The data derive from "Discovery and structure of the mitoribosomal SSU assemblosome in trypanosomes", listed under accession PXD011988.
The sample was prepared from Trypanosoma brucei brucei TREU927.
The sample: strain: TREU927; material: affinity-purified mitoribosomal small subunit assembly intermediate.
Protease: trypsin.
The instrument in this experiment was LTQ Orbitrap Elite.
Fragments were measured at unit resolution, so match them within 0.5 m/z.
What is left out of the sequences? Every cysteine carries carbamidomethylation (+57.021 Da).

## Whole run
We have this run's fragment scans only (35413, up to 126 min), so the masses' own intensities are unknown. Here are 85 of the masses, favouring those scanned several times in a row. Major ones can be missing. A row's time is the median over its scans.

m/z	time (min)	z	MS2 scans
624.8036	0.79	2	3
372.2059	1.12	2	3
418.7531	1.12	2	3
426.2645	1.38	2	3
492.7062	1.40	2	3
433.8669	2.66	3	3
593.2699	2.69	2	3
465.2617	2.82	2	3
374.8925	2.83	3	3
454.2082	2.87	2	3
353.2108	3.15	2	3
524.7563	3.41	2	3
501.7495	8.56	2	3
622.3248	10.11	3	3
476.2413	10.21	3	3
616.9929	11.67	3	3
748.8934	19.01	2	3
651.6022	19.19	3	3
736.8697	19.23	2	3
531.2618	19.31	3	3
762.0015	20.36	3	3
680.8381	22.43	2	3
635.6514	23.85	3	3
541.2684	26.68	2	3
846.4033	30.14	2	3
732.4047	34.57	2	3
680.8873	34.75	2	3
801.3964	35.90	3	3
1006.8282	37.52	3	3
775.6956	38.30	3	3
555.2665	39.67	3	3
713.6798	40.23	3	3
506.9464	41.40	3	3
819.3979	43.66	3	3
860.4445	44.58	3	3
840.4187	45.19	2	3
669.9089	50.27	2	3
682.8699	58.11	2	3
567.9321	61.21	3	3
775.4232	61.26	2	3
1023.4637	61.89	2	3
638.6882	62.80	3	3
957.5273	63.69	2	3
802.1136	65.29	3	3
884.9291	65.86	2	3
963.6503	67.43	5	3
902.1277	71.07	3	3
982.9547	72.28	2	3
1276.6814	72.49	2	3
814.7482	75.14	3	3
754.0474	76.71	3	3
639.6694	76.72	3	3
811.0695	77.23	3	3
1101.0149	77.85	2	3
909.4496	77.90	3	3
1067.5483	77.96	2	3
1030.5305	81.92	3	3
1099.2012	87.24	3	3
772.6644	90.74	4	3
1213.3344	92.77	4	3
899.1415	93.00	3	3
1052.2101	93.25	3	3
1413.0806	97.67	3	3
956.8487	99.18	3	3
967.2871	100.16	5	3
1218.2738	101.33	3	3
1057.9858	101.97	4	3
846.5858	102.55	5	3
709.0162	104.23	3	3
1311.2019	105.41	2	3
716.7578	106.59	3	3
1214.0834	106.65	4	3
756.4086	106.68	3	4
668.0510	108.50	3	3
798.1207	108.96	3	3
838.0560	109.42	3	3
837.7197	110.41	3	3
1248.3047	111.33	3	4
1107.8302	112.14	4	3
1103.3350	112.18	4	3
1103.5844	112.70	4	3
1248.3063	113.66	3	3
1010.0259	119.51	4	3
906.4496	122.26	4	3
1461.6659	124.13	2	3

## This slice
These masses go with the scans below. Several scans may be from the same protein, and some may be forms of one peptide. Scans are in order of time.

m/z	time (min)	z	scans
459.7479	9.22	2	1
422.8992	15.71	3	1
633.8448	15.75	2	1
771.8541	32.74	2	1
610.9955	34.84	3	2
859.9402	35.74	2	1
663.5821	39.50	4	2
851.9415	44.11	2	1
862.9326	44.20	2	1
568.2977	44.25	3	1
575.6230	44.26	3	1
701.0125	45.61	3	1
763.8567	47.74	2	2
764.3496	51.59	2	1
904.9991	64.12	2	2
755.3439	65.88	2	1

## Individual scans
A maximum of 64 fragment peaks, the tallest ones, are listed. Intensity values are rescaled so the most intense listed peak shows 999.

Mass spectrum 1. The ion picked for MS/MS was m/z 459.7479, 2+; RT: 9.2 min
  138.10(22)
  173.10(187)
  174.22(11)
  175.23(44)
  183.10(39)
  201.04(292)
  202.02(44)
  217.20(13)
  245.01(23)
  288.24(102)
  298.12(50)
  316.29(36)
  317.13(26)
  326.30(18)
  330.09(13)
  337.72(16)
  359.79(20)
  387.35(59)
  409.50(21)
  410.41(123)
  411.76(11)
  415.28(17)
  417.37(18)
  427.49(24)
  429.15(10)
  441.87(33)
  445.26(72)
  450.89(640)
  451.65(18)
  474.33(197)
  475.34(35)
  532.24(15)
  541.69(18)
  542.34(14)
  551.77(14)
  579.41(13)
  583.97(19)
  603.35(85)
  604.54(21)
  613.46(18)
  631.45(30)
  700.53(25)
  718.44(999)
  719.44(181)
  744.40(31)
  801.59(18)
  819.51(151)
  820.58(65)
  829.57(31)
Candidate: VTDESVIR (99%)
Assigned peaks: a2 = 173.10, y1 = 175.23, b2-18 = 183.10, b2 = 201.04, y2 or a3 = 288.24, b3-18 = 298.12, b3 = 316.29, y3 = 387.35, y7^2 = 410.41, b4 = 445.26, precursor-18^2 = 450.89, y4 = 474.33, y4+i = 475.34, y5 = 603.35, y5+i = 604.54, b6 = 631.45, y6-18 = 700.53, y6 = 718.44, y6+i = 719.44, b7 = 744.40, y7 = 819.51, y7+i = 820.58

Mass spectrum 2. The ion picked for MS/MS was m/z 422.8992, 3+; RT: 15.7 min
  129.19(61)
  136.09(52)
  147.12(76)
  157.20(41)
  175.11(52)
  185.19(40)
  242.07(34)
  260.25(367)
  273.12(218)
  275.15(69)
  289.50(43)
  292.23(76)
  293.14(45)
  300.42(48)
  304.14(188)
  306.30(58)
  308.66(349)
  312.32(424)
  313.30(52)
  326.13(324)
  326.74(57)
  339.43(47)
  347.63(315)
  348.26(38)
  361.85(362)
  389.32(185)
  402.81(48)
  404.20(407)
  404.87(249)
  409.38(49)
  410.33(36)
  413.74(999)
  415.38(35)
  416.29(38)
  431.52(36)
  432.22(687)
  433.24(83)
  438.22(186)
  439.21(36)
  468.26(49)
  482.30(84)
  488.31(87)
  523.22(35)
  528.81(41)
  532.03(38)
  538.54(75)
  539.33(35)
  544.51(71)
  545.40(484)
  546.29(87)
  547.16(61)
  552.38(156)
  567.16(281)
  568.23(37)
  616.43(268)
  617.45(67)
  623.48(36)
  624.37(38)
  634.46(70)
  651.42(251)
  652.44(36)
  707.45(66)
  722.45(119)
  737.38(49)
Candidate: YKPYVALQER (99%)
Assigned peaks: y1-18 = 157.20, y1 = 175.11, b2 = 292.23, y2 = 304.14, y5^2 = 308.66, b5^2 = 326.13, b6^2 = 361.85, b3 = 389.32, y3 = 432.22, y3+i = 433.24, b8^2 = 482.30, y8^2 = 488.31, y4 = 545.40, y4+i = 546.29, b4 or y9^2 = 552.38, y5 = 616.43, y5+i = 617.45, b5 = 651.42, b5+i = 652.44, b6 = 722.45

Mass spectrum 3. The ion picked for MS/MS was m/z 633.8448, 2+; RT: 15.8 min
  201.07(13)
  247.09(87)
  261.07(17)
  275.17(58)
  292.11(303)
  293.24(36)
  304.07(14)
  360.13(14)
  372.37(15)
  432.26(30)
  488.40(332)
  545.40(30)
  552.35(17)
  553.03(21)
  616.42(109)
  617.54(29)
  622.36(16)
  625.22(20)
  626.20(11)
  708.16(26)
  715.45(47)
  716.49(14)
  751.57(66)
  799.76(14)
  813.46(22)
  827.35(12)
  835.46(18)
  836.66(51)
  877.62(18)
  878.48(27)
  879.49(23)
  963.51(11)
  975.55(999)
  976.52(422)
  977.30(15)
The same neutral mass as scan 2, at another charge and at about the same time. The peaks in common include scan 2's b2, y3, y4, y5 and y8^2.
Candidate: YKPYVALQER (99%)
Assigned peaks: b2-17 = 275.17, b2 = 292.11, y3 = 432.26, y8^2 = 488.40, y4 = 545.40, y5 = 616.42, y5+i = 617.54, y6 = 715.45, y6+i = 716.49, b7 = 835.46, y7 = 878.48, y8 = 975.55, y8+i = 976.52

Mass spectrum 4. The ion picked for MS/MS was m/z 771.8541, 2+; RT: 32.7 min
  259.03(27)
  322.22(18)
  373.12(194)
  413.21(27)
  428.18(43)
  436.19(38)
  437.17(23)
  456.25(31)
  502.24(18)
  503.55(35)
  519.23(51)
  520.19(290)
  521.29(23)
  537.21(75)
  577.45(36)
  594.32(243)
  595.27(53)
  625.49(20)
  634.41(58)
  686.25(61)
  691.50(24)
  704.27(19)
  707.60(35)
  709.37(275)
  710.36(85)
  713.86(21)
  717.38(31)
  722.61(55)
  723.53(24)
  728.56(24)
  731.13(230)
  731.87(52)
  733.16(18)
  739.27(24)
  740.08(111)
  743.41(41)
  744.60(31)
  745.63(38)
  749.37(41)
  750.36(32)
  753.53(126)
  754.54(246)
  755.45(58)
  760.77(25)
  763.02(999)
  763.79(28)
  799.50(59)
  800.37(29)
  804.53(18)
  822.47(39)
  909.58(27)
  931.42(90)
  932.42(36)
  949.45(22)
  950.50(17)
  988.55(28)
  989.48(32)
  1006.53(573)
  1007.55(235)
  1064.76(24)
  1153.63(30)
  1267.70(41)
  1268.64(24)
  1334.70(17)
Candidate: QFNM[+15.9949]PSIDGTNFR (99%)
Assigned peaks: y2 = 322.22, b3-17 = 373.12, y3 = 436.19, b4-17 = 520.19, b4-17+i = 521.29, y5 = 594.32, y5+i = 595.27, b6-17 = 704.27, y6 = 709.37, y6+i = 710.36, precursor-18^2 = 763.02, y7-18 = 804.53, y7 = 822.47, y8 = 909.58, b8-18 = 931.42, b8 = 949.45, y9 = 1006.53, y9+i = 1007.55, y10 = 1153.63, y11 = 1267.70, y11+i = 1268.64

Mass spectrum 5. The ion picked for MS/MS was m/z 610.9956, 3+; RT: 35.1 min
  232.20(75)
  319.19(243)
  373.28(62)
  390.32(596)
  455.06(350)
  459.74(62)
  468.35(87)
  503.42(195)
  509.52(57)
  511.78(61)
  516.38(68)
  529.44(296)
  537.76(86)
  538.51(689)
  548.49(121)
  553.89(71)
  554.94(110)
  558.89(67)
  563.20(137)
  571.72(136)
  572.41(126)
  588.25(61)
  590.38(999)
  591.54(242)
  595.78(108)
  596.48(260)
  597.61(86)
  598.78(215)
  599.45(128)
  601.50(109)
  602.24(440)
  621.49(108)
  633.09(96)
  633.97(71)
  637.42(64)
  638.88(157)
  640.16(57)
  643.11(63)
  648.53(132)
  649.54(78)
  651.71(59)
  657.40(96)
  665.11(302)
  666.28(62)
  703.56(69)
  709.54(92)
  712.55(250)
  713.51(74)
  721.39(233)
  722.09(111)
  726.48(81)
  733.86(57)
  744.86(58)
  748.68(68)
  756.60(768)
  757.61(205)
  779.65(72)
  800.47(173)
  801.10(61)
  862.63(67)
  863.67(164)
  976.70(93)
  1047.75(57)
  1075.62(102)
Candidate: KIMGVQVPSDSVSLASGR (99%)
Assigned peaks: y2 = 232.20, y3 = 319.19, y4 = 390.32, y5 = 503.42, b5 = 529.44, y11^2 = 538.51, y6 = 590.38, y6+i = 591.54, b12^2 = 621.49, y13-18^2 = 643.11, b6 = 657.40, b13^2 = 665.11, b14-18^2 = 712.55, b7 = 756.60, b7+i = 757.61, b16^2 = 800.47, y11 = 1075.62

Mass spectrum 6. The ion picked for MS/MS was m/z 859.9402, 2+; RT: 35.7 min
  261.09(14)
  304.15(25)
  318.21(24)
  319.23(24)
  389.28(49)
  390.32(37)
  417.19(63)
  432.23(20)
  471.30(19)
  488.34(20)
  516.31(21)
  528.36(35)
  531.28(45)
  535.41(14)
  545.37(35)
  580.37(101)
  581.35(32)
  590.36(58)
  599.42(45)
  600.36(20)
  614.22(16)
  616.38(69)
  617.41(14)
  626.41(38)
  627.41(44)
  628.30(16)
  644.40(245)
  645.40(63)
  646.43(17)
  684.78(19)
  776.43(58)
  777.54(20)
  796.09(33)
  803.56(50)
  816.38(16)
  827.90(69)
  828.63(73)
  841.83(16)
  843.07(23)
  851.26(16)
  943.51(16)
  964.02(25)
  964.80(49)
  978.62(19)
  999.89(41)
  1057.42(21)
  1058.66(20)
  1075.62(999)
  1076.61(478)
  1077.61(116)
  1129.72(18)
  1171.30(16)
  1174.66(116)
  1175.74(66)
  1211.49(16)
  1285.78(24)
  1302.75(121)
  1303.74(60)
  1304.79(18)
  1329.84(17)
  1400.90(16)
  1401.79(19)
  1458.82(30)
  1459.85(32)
Against scan 5, the neutral mass is about 112.10 Da lighter. The peaks in common include scan 5's y3, y6 and y11. Moved by the same mass: scan 5's b5 to 417.19 (b4 here), b6 to 545.37 (b5 here), b7 to 644.40 (b6 here).
Candidate: IM[+15.9949]GVQVPSDSVSLASGR (99%)
Assigned peaks: b3 = 318.21, y3 = 319.23, a4 = 389.28, b4 = 417.19, b5-17 = 528.36, b5 = 545.37, y6 = 590.36, a6 = 616.38, b6-18 = 626.41, b6-17 = 627.41, b6-17+i = 628.30, b6 = 644.40, b6+i = 645.40, y8 = 776.43, y8+i = 777.54, y16^2 = 803.56, b8 = 828.63, b9 = 943.51, y11 = 1075.62, y11+i = 1076.61, y12 = 1174.66, y12+i = 1175.74, y13-17 = 1285.78, y13 = 1302.75, y13+i = 1303.74, y15 = 1458.82, a15 = 1459.85

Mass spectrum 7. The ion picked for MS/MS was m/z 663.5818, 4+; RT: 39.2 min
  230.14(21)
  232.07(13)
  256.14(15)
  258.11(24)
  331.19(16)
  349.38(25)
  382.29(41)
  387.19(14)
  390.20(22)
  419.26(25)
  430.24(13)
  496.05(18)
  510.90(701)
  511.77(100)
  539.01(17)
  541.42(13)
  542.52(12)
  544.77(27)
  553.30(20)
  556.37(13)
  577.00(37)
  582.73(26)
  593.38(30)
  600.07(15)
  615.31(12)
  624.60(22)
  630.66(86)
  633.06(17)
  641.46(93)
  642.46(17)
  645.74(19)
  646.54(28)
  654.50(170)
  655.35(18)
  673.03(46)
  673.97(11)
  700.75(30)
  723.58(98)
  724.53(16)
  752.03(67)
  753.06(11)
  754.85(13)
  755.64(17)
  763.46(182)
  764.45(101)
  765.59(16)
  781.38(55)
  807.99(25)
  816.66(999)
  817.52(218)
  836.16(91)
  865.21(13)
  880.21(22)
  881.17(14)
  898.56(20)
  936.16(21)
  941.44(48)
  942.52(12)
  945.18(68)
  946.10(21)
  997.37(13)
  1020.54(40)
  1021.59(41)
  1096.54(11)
Candidate: GGKPPNPSVHPYLTGEPCPLYGWK (90%)
Assigned peaks: y6^2 = 382.29, y3 = 390.20, b5-18 = 419.26, y8^2 = 510.90, y4 = 553.30, b18^3 = 630.66, y11^2 = 654.50, b13^2 = 673.03, b14^2 = 723.58, b15^2 = 752.03, y6 = 763.46, y6+i = 764.45, b16^2 = 816.66, b23^3 = 836.16, b18^2 = 945.18, y8 = 1020.54

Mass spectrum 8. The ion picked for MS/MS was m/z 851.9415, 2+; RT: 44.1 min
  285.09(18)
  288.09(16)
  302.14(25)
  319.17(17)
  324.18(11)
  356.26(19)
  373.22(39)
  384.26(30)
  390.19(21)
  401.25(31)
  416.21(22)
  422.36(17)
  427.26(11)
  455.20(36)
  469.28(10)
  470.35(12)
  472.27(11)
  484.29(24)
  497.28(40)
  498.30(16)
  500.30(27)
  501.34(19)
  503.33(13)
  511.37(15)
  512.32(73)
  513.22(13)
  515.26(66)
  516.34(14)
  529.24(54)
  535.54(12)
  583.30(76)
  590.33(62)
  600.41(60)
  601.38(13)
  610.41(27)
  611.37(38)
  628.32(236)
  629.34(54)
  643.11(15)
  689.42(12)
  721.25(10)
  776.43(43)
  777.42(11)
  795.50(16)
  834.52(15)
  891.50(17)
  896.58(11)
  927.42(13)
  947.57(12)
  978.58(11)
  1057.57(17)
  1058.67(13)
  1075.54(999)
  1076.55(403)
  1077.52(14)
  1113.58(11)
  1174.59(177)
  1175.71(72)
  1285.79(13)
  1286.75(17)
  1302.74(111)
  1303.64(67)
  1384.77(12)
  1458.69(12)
Against scan 6, this peptide measures about 16.00 Da lighter. Recurring here: that scan's y3, y6, y8, y11, y12 and y13. Moved by the same mass: scan 6's b4 to 401.25, b5 to 529.24, b6 to 628.32.
Candidate: IMGVQVPSDSVSLASGR (99%)
Assigned peaks: y3 = 319.17, b4-17 = 384.26, y4 = 390.19, b4 = 401.25, y5 = 503.33, b5-17 = 512.32, b5-17+i = 513.22, b5 = 529.24, y6 = 590.33, a6 = 600.41, b6-18 = 610.41, b6-17 = 611.37, b6 = 628.32, b6+i = 629.34, y7 = 689.42, y8 = 776.43, y8+i = 777.42, y11 = 1075.54, y11+i = 1076.55, b11 = 1113.58, y12 = 1174.59, y12+i = 1175.71, y13 = 1302.74, y13+i = 1303.64

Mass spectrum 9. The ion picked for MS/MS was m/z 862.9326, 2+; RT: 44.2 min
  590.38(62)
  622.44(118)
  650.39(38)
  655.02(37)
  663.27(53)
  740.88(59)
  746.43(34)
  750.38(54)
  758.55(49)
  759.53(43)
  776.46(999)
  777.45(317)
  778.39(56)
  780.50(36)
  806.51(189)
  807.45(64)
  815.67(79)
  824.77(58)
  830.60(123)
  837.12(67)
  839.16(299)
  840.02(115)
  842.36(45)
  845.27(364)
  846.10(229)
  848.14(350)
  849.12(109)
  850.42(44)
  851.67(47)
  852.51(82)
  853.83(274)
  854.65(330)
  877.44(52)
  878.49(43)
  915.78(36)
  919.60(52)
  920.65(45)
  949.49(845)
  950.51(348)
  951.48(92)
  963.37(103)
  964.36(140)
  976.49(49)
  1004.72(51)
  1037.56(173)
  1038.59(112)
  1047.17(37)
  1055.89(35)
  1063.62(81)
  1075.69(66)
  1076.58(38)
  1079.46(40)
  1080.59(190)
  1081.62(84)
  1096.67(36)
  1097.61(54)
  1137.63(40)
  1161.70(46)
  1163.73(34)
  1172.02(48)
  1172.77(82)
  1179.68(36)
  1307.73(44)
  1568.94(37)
Candidate: none found

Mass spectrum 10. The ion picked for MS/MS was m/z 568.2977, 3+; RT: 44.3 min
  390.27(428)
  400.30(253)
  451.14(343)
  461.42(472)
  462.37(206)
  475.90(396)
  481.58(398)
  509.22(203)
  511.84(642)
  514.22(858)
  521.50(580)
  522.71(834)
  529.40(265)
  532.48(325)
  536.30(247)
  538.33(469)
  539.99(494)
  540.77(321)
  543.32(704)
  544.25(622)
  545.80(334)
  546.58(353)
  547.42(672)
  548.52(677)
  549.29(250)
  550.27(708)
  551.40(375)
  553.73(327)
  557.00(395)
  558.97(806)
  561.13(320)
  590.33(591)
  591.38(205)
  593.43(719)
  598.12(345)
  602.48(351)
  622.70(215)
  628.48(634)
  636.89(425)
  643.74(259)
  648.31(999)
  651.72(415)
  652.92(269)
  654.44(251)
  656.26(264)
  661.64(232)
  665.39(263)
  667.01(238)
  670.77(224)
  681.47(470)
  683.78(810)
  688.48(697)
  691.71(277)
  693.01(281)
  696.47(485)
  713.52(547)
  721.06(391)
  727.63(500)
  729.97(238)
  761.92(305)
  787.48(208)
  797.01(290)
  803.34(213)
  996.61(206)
The same neutral mass as scan 8, in a different charge state and at about the same time. The peaks in common include scan 8's b5, b6, y4 and y6.
Candidate: IMGVQVPSDSVSLASGR (90%)
Assigned peaks: y4 = 390.27, b5 = 529.40, y11^2 = 538.33, y6 = 590.33, y6+i = 591.38, b6 = 628.48, y15^2 = 729.97, b10-18 = 996.61

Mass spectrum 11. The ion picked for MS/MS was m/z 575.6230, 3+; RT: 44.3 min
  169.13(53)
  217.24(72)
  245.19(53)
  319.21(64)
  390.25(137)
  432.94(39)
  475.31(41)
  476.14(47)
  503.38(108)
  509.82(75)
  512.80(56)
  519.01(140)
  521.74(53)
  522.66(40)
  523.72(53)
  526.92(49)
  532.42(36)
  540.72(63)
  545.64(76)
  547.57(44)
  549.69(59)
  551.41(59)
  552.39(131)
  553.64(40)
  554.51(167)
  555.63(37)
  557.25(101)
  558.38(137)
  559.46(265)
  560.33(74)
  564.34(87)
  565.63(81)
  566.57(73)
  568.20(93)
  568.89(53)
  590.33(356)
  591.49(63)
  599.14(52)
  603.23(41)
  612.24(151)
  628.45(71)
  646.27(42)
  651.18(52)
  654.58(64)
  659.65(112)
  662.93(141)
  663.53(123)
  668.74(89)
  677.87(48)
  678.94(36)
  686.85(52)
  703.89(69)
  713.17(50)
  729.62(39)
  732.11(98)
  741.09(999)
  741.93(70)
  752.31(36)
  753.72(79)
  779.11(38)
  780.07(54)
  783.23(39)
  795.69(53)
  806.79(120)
Against scan 10, the neutral mass is about 21.98 Da heavier. Recurring here: that scan's b6, y4 and y6. Moved by the same mass, divided by the ion's charge: scan 10's y15^2 to 741.09.
Candidate: IMGVQVPSDSVSLASGR and a sodium ion in place of a proton (+21.982 Da), position not fixed by the fragments (90%)
Assigned peaks: a2 = 217.24, b2 = 245.19, y3 = 319.21, y4 = 390.25, y5 = 503.38, b10^2 = 519.01, b11-18^2 = 559.46, b11^2 = 568.20, y6 = 590.33, y6+i = 591.49, b12^2 = 612.24, b6 = 628.45, b13-18^2 = 659.65, y13^2 = 662.93, b13^2 = 668.74, y15-18^2 = 732.11, y15^2 = 741.09, y16^2 = 806.79

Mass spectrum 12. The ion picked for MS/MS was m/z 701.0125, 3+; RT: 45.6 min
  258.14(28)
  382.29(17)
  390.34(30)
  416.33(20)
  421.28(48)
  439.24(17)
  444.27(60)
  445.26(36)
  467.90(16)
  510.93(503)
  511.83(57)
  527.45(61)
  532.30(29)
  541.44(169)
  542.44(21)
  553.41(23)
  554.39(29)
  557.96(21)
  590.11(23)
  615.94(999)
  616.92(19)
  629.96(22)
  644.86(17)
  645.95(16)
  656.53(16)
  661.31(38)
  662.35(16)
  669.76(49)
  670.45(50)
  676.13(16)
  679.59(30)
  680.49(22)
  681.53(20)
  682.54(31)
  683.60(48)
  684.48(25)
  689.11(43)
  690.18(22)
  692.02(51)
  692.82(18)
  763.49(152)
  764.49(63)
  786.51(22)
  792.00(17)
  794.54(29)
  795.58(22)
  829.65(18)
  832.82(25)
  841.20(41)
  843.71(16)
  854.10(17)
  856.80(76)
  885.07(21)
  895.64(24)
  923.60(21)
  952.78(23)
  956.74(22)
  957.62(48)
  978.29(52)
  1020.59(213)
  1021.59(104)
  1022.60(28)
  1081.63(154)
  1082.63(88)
Against scan 7, the neutral mass is about 550.28 Da lighter. Recurring here: that scan's y3, y4, y6, y8 and y8^2. Moved by the same mass, divided by the ion's charge: scan 7's b16^2 to 541.44 (b10^2 here).
Candidate: PSVHPYLTGEPCPLYGWK (99%)
Assigned peaks: y3 = 390.34, b4 = 421.28, y8^2 = 510.93, b10^2 = 541.44, y4 = 553.41, b11^2 = 590.11, y6 = 763.49, y6+i = 764.49, b7 = 794.54, y14^2 = 841.20, b16^2 = 885.07, b8 = 895.64, y7 = 923.60, y8 = 1020.59, y8+i = 1021.59, b10 = 1081.63, b10+i = 1082.63

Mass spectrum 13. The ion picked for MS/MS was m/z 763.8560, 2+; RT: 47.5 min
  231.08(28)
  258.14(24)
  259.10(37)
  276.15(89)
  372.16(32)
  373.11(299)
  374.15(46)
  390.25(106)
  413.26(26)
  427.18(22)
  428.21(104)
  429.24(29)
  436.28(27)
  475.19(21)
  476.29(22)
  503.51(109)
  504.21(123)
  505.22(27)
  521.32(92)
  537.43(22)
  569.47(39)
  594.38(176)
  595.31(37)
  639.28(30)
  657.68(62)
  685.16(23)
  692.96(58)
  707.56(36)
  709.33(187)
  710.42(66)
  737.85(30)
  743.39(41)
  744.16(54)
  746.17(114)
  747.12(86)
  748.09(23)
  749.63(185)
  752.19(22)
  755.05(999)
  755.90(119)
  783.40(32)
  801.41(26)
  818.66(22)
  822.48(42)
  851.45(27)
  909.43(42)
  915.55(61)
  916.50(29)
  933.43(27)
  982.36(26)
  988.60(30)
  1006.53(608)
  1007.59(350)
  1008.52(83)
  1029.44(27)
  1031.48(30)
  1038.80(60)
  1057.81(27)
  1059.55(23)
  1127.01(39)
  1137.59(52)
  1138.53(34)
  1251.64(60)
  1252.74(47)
Compared with scan 4, this peptide measures about 16.00 Da lighter. Recurring here: that scan's y3, y5, y6, y7, y8 and y9. Moved by the same mass: that scan's b8 to 933.43, y10 to 1137.59, y11 to 1251.64.
Candidate: QFNMPSIDGTNFR (99%)
Assigned peaks: b2-18 = 258.14, b2-17 = 259.10, b2 = 276.15, b3-18 = 372.16, b3-17 = 373.11, b3-17+i = 374.15, b3 = 390.25, y3 = 436.28, b4-17 = 504.21, b4-17+i = 505.22, b4 = 521.32, y4 = 537.43, y10^2 = 569.47, y5 = 594.38, y5+i = 595.31, y6 = 709.33, y6+i = 710.42, precursor-18^2 = 755.05, b7-17 = 801.41, y7 = 822.48, y8 = 909.43, b8-18 = 915.55, b8 = 933.43, y9-18 = 988.60, y9 = 1006.53, y9+i = 1007.59, y10 = 1137.59, y10+i = 1138.53, y11 = 1251.64, y11+i = 1252.74

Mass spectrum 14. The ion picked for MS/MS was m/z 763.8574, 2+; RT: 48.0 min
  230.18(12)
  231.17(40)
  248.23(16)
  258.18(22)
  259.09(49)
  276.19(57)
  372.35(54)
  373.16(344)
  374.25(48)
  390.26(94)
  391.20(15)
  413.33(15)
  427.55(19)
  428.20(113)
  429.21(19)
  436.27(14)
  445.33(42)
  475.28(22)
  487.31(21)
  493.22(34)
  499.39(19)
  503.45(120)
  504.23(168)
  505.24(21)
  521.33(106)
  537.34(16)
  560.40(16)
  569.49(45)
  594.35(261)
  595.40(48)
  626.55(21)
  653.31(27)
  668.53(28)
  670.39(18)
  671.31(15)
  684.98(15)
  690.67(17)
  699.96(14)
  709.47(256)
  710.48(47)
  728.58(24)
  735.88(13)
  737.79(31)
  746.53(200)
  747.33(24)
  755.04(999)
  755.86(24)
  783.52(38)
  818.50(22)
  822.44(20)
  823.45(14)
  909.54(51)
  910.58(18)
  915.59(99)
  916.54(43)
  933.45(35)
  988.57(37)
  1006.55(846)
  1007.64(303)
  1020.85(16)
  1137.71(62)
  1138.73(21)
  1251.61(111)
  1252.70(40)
Same precursor as scan 13. The peaks in common include that scan's y5, y6, y7, y8, y9, y10, y10^2 and y11.
Candidate: QFNMPSIDGTNFR (99%)
Assigned peaks: a2 = 248.23, b2-18 = 258.18, b2-17 = 259.09, b2 = 276.19, b3-18 = 372.35, b3-17 = 373.16, b3-17+i = 374.25, b3 = 390.26, b3+i = 391.20, y3 = 436.27, a4 = 493.22, b4-17 = 504.23, b4-17+i = 505.24, b4 = 521.33, y4 = 537.34, y10^2 = 569.49, y5 = 594.35, y5+i = 595.40, y11^2 = 626.55, y6 = 709.47, y6+i = 710.48, precursor-18^2 = 755.04, b7 = 818.50, y7 = 822.44, y8 = 909.54, y8+i = 910.58, b8-18 = 915.59, b8 = 933.45, y9-18 = 988.57, y9 = 1006.55, y9+i = 1007.64, y10 = 1137.71, y10+i = 1138.73, y11 = 1251.61, y11+i = 1252.70

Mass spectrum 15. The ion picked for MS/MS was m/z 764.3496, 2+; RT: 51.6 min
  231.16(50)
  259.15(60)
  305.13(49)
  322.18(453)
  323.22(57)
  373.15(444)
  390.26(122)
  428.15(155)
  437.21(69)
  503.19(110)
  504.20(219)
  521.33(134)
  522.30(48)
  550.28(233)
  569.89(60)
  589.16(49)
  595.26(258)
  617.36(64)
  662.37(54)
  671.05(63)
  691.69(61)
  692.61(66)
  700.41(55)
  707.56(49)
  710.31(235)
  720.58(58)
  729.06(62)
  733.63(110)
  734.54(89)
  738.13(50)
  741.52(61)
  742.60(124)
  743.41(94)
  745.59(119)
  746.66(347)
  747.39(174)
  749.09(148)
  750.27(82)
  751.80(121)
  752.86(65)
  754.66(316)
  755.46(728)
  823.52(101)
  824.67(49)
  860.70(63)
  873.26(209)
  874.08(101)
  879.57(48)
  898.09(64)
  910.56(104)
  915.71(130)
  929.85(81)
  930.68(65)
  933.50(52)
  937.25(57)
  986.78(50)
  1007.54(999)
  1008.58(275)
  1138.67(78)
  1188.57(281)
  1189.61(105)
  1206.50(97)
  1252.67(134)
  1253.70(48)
Compared with scan 14, this peptide measures about 0.98 Da heavier. Recurring here: scan 14's b3, b4, b8 and y10^2.
Candidate: QFNMPSIDGTN[+0.9840]FR (99%)
Assigned peaks: b2-17 = 259.15, y2-17 = 305.13, y2 = 322.18, b3-17 = 373.15, b3 = 390.26, y3 = 437.21, b4-18 = 503.19, b4-17 = 504.20, b4 = 521.33, b4+i = 522.30, y10^2 = 569.89, y5 = 595.26, y12^2 = 700.41, y6 = 710.31, precursor-18^2 = 755.46, y7 = 823.52, y7+i = 824.67, y8 = 910.56, b8 = 933.50, y9 = 1007.54, y9+i = 1008.58, y10 = 1138.67, b11-18 = 1188.57, b11 = 1206.50, y11 = 1252.67, y11+i = 1253.70

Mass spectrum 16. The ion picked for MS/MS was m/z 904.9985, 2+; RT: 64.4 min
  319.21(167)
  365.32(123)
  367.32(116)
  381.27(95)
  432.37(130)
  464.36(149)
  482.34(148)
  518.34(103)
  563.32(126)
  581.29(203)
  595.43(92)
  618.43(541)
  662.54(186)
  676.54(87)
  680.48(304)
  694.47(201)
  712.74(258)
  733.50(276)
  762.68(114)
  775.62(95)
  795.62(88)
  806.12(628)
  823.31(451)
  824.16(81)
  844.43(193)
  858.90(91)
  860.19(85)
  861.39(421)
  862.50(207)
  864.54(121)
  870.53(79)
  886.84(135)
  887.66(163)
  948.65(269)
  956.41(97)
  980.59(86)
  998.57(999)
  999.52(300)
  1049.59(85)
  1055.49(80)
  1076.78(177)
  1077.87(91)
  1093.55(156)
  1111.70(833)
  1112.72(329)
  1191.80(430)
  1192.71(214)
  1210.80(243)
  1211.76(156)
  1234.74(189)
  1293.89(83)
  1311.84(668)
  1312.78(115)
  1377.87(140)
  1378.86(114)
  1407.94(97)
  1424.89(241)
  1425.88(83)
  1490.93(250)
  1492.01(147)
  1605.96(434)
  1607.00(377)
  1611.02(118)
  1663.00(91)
Candidate: not identified

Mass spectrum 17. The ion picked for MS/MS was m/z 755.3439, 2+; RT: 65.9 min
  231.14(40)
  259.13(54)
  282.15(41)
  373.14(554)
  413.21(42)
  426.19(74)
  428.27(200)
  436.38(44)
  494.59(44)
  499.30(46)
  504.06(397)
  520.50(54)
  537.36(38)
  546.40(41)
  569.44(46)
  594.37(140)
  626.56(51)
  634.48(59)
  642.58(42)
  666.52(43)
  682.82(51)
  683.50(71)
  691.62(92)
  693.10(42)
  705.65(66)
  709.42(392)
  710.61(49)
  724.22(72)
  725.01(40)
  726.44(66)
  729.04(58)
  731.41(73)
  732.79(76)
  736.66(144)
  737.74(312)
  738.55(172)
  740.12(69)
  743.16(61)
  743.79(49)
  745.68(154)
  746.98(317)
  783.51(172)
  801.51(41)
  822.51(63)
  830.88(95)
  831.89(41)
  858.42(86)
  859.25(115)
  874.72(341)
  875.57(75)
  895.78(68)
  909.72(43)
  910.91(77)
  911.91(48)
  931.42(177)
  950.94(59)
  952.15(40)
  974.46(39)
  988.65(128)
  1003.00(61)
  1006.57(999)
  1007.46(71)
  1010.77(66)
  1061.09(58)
Relative to scan 13, the neutral mass is about 17.02 Da lighter. Shared peaks include scan 13's y3, y4, y5, y6, y7 and y9. Moved by the same mass: that scan's b2 to 259.13, b3 to 373.14.
Candidate: [-17.0265]-QFNMPSIDGTNFR (99%)
Assigned peaks: a2 = 231.14, b2 = 259.13, b3 = 373.14, y3 = 436.38, y9^2 = 504.06, y4 = 537.36, y5 = 594.37, y6 = 709.42, y6+i = 710.61, b7-18 = 783.51, b7 = 801.51, y7 = 822.51, y9 = 1006.57, y9+i = 1007.46

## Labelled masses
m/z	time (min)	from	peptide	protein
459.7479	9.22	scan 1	VTDESVIR	Uncharacterized protein (Q383U6)
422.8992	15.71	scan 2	YKPYVALQER	Uncharacterized protein (Q383U6)
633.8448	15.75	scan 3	YKPYVALQER	Uncharacterized protein (Q383U6)
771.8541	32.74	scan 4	QFNM[+15.9949]PSIDGTNFR	Uncharacterized protein (Q383U6)
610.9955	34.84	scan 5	KIMGVQVPSDSVSLASGR	Uncharacterized protein (Q383U6)
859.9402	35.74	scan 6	IM[+15.9949]GVQVPSDSVSLASGR	Uncharacterized protein (Q383U6)
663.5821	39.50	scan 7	GGKPPNPSVHPYLTGEPCPLYGWK	Uncharacterized protein (Q383U6)
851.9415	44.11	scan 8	IMGVQVPSDSVSLASGR	Uncharacterized protein (Q383U6)
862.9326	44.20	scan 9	unassigned	-
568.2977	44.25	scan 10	IMGVQVPSDSVSLASGR	Uncharacterized protein (Q383U6)
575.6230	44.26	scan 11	IMGVQVPSDSVSLASGR and a sodium ion in place of a proton (+21.982 Da), position not fixed by the fragments	Uncharacterized protein (Q383U6)
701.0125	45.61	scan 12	PSVHPYLTGEPCPLYGWK	Uncharacterized protein (Q383U6)
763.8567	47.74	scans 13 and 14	QFNMPSIDGTNFR	Uncharacterized protein (Q383U6)
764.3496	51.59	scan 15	QFNMPSIDGTN[+0.9840]FR	Uncharacterized protein (Q383U6)
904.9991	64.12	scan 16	unassigned	-
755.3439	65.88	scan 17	[-17.0265]-QFNMPSIDGTNFR	Uncharacterized protein (Q383U6)

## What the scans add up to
- Scans 1, 2, 3, 4, 5, 6, 7, 8, 10, 11, 12, 13, 14, 15 and 17: 7 peptides of Uncharacterized protein (Tb11.01.1600, Q383U6). These scans cover residues 110-182 of its 197 residues.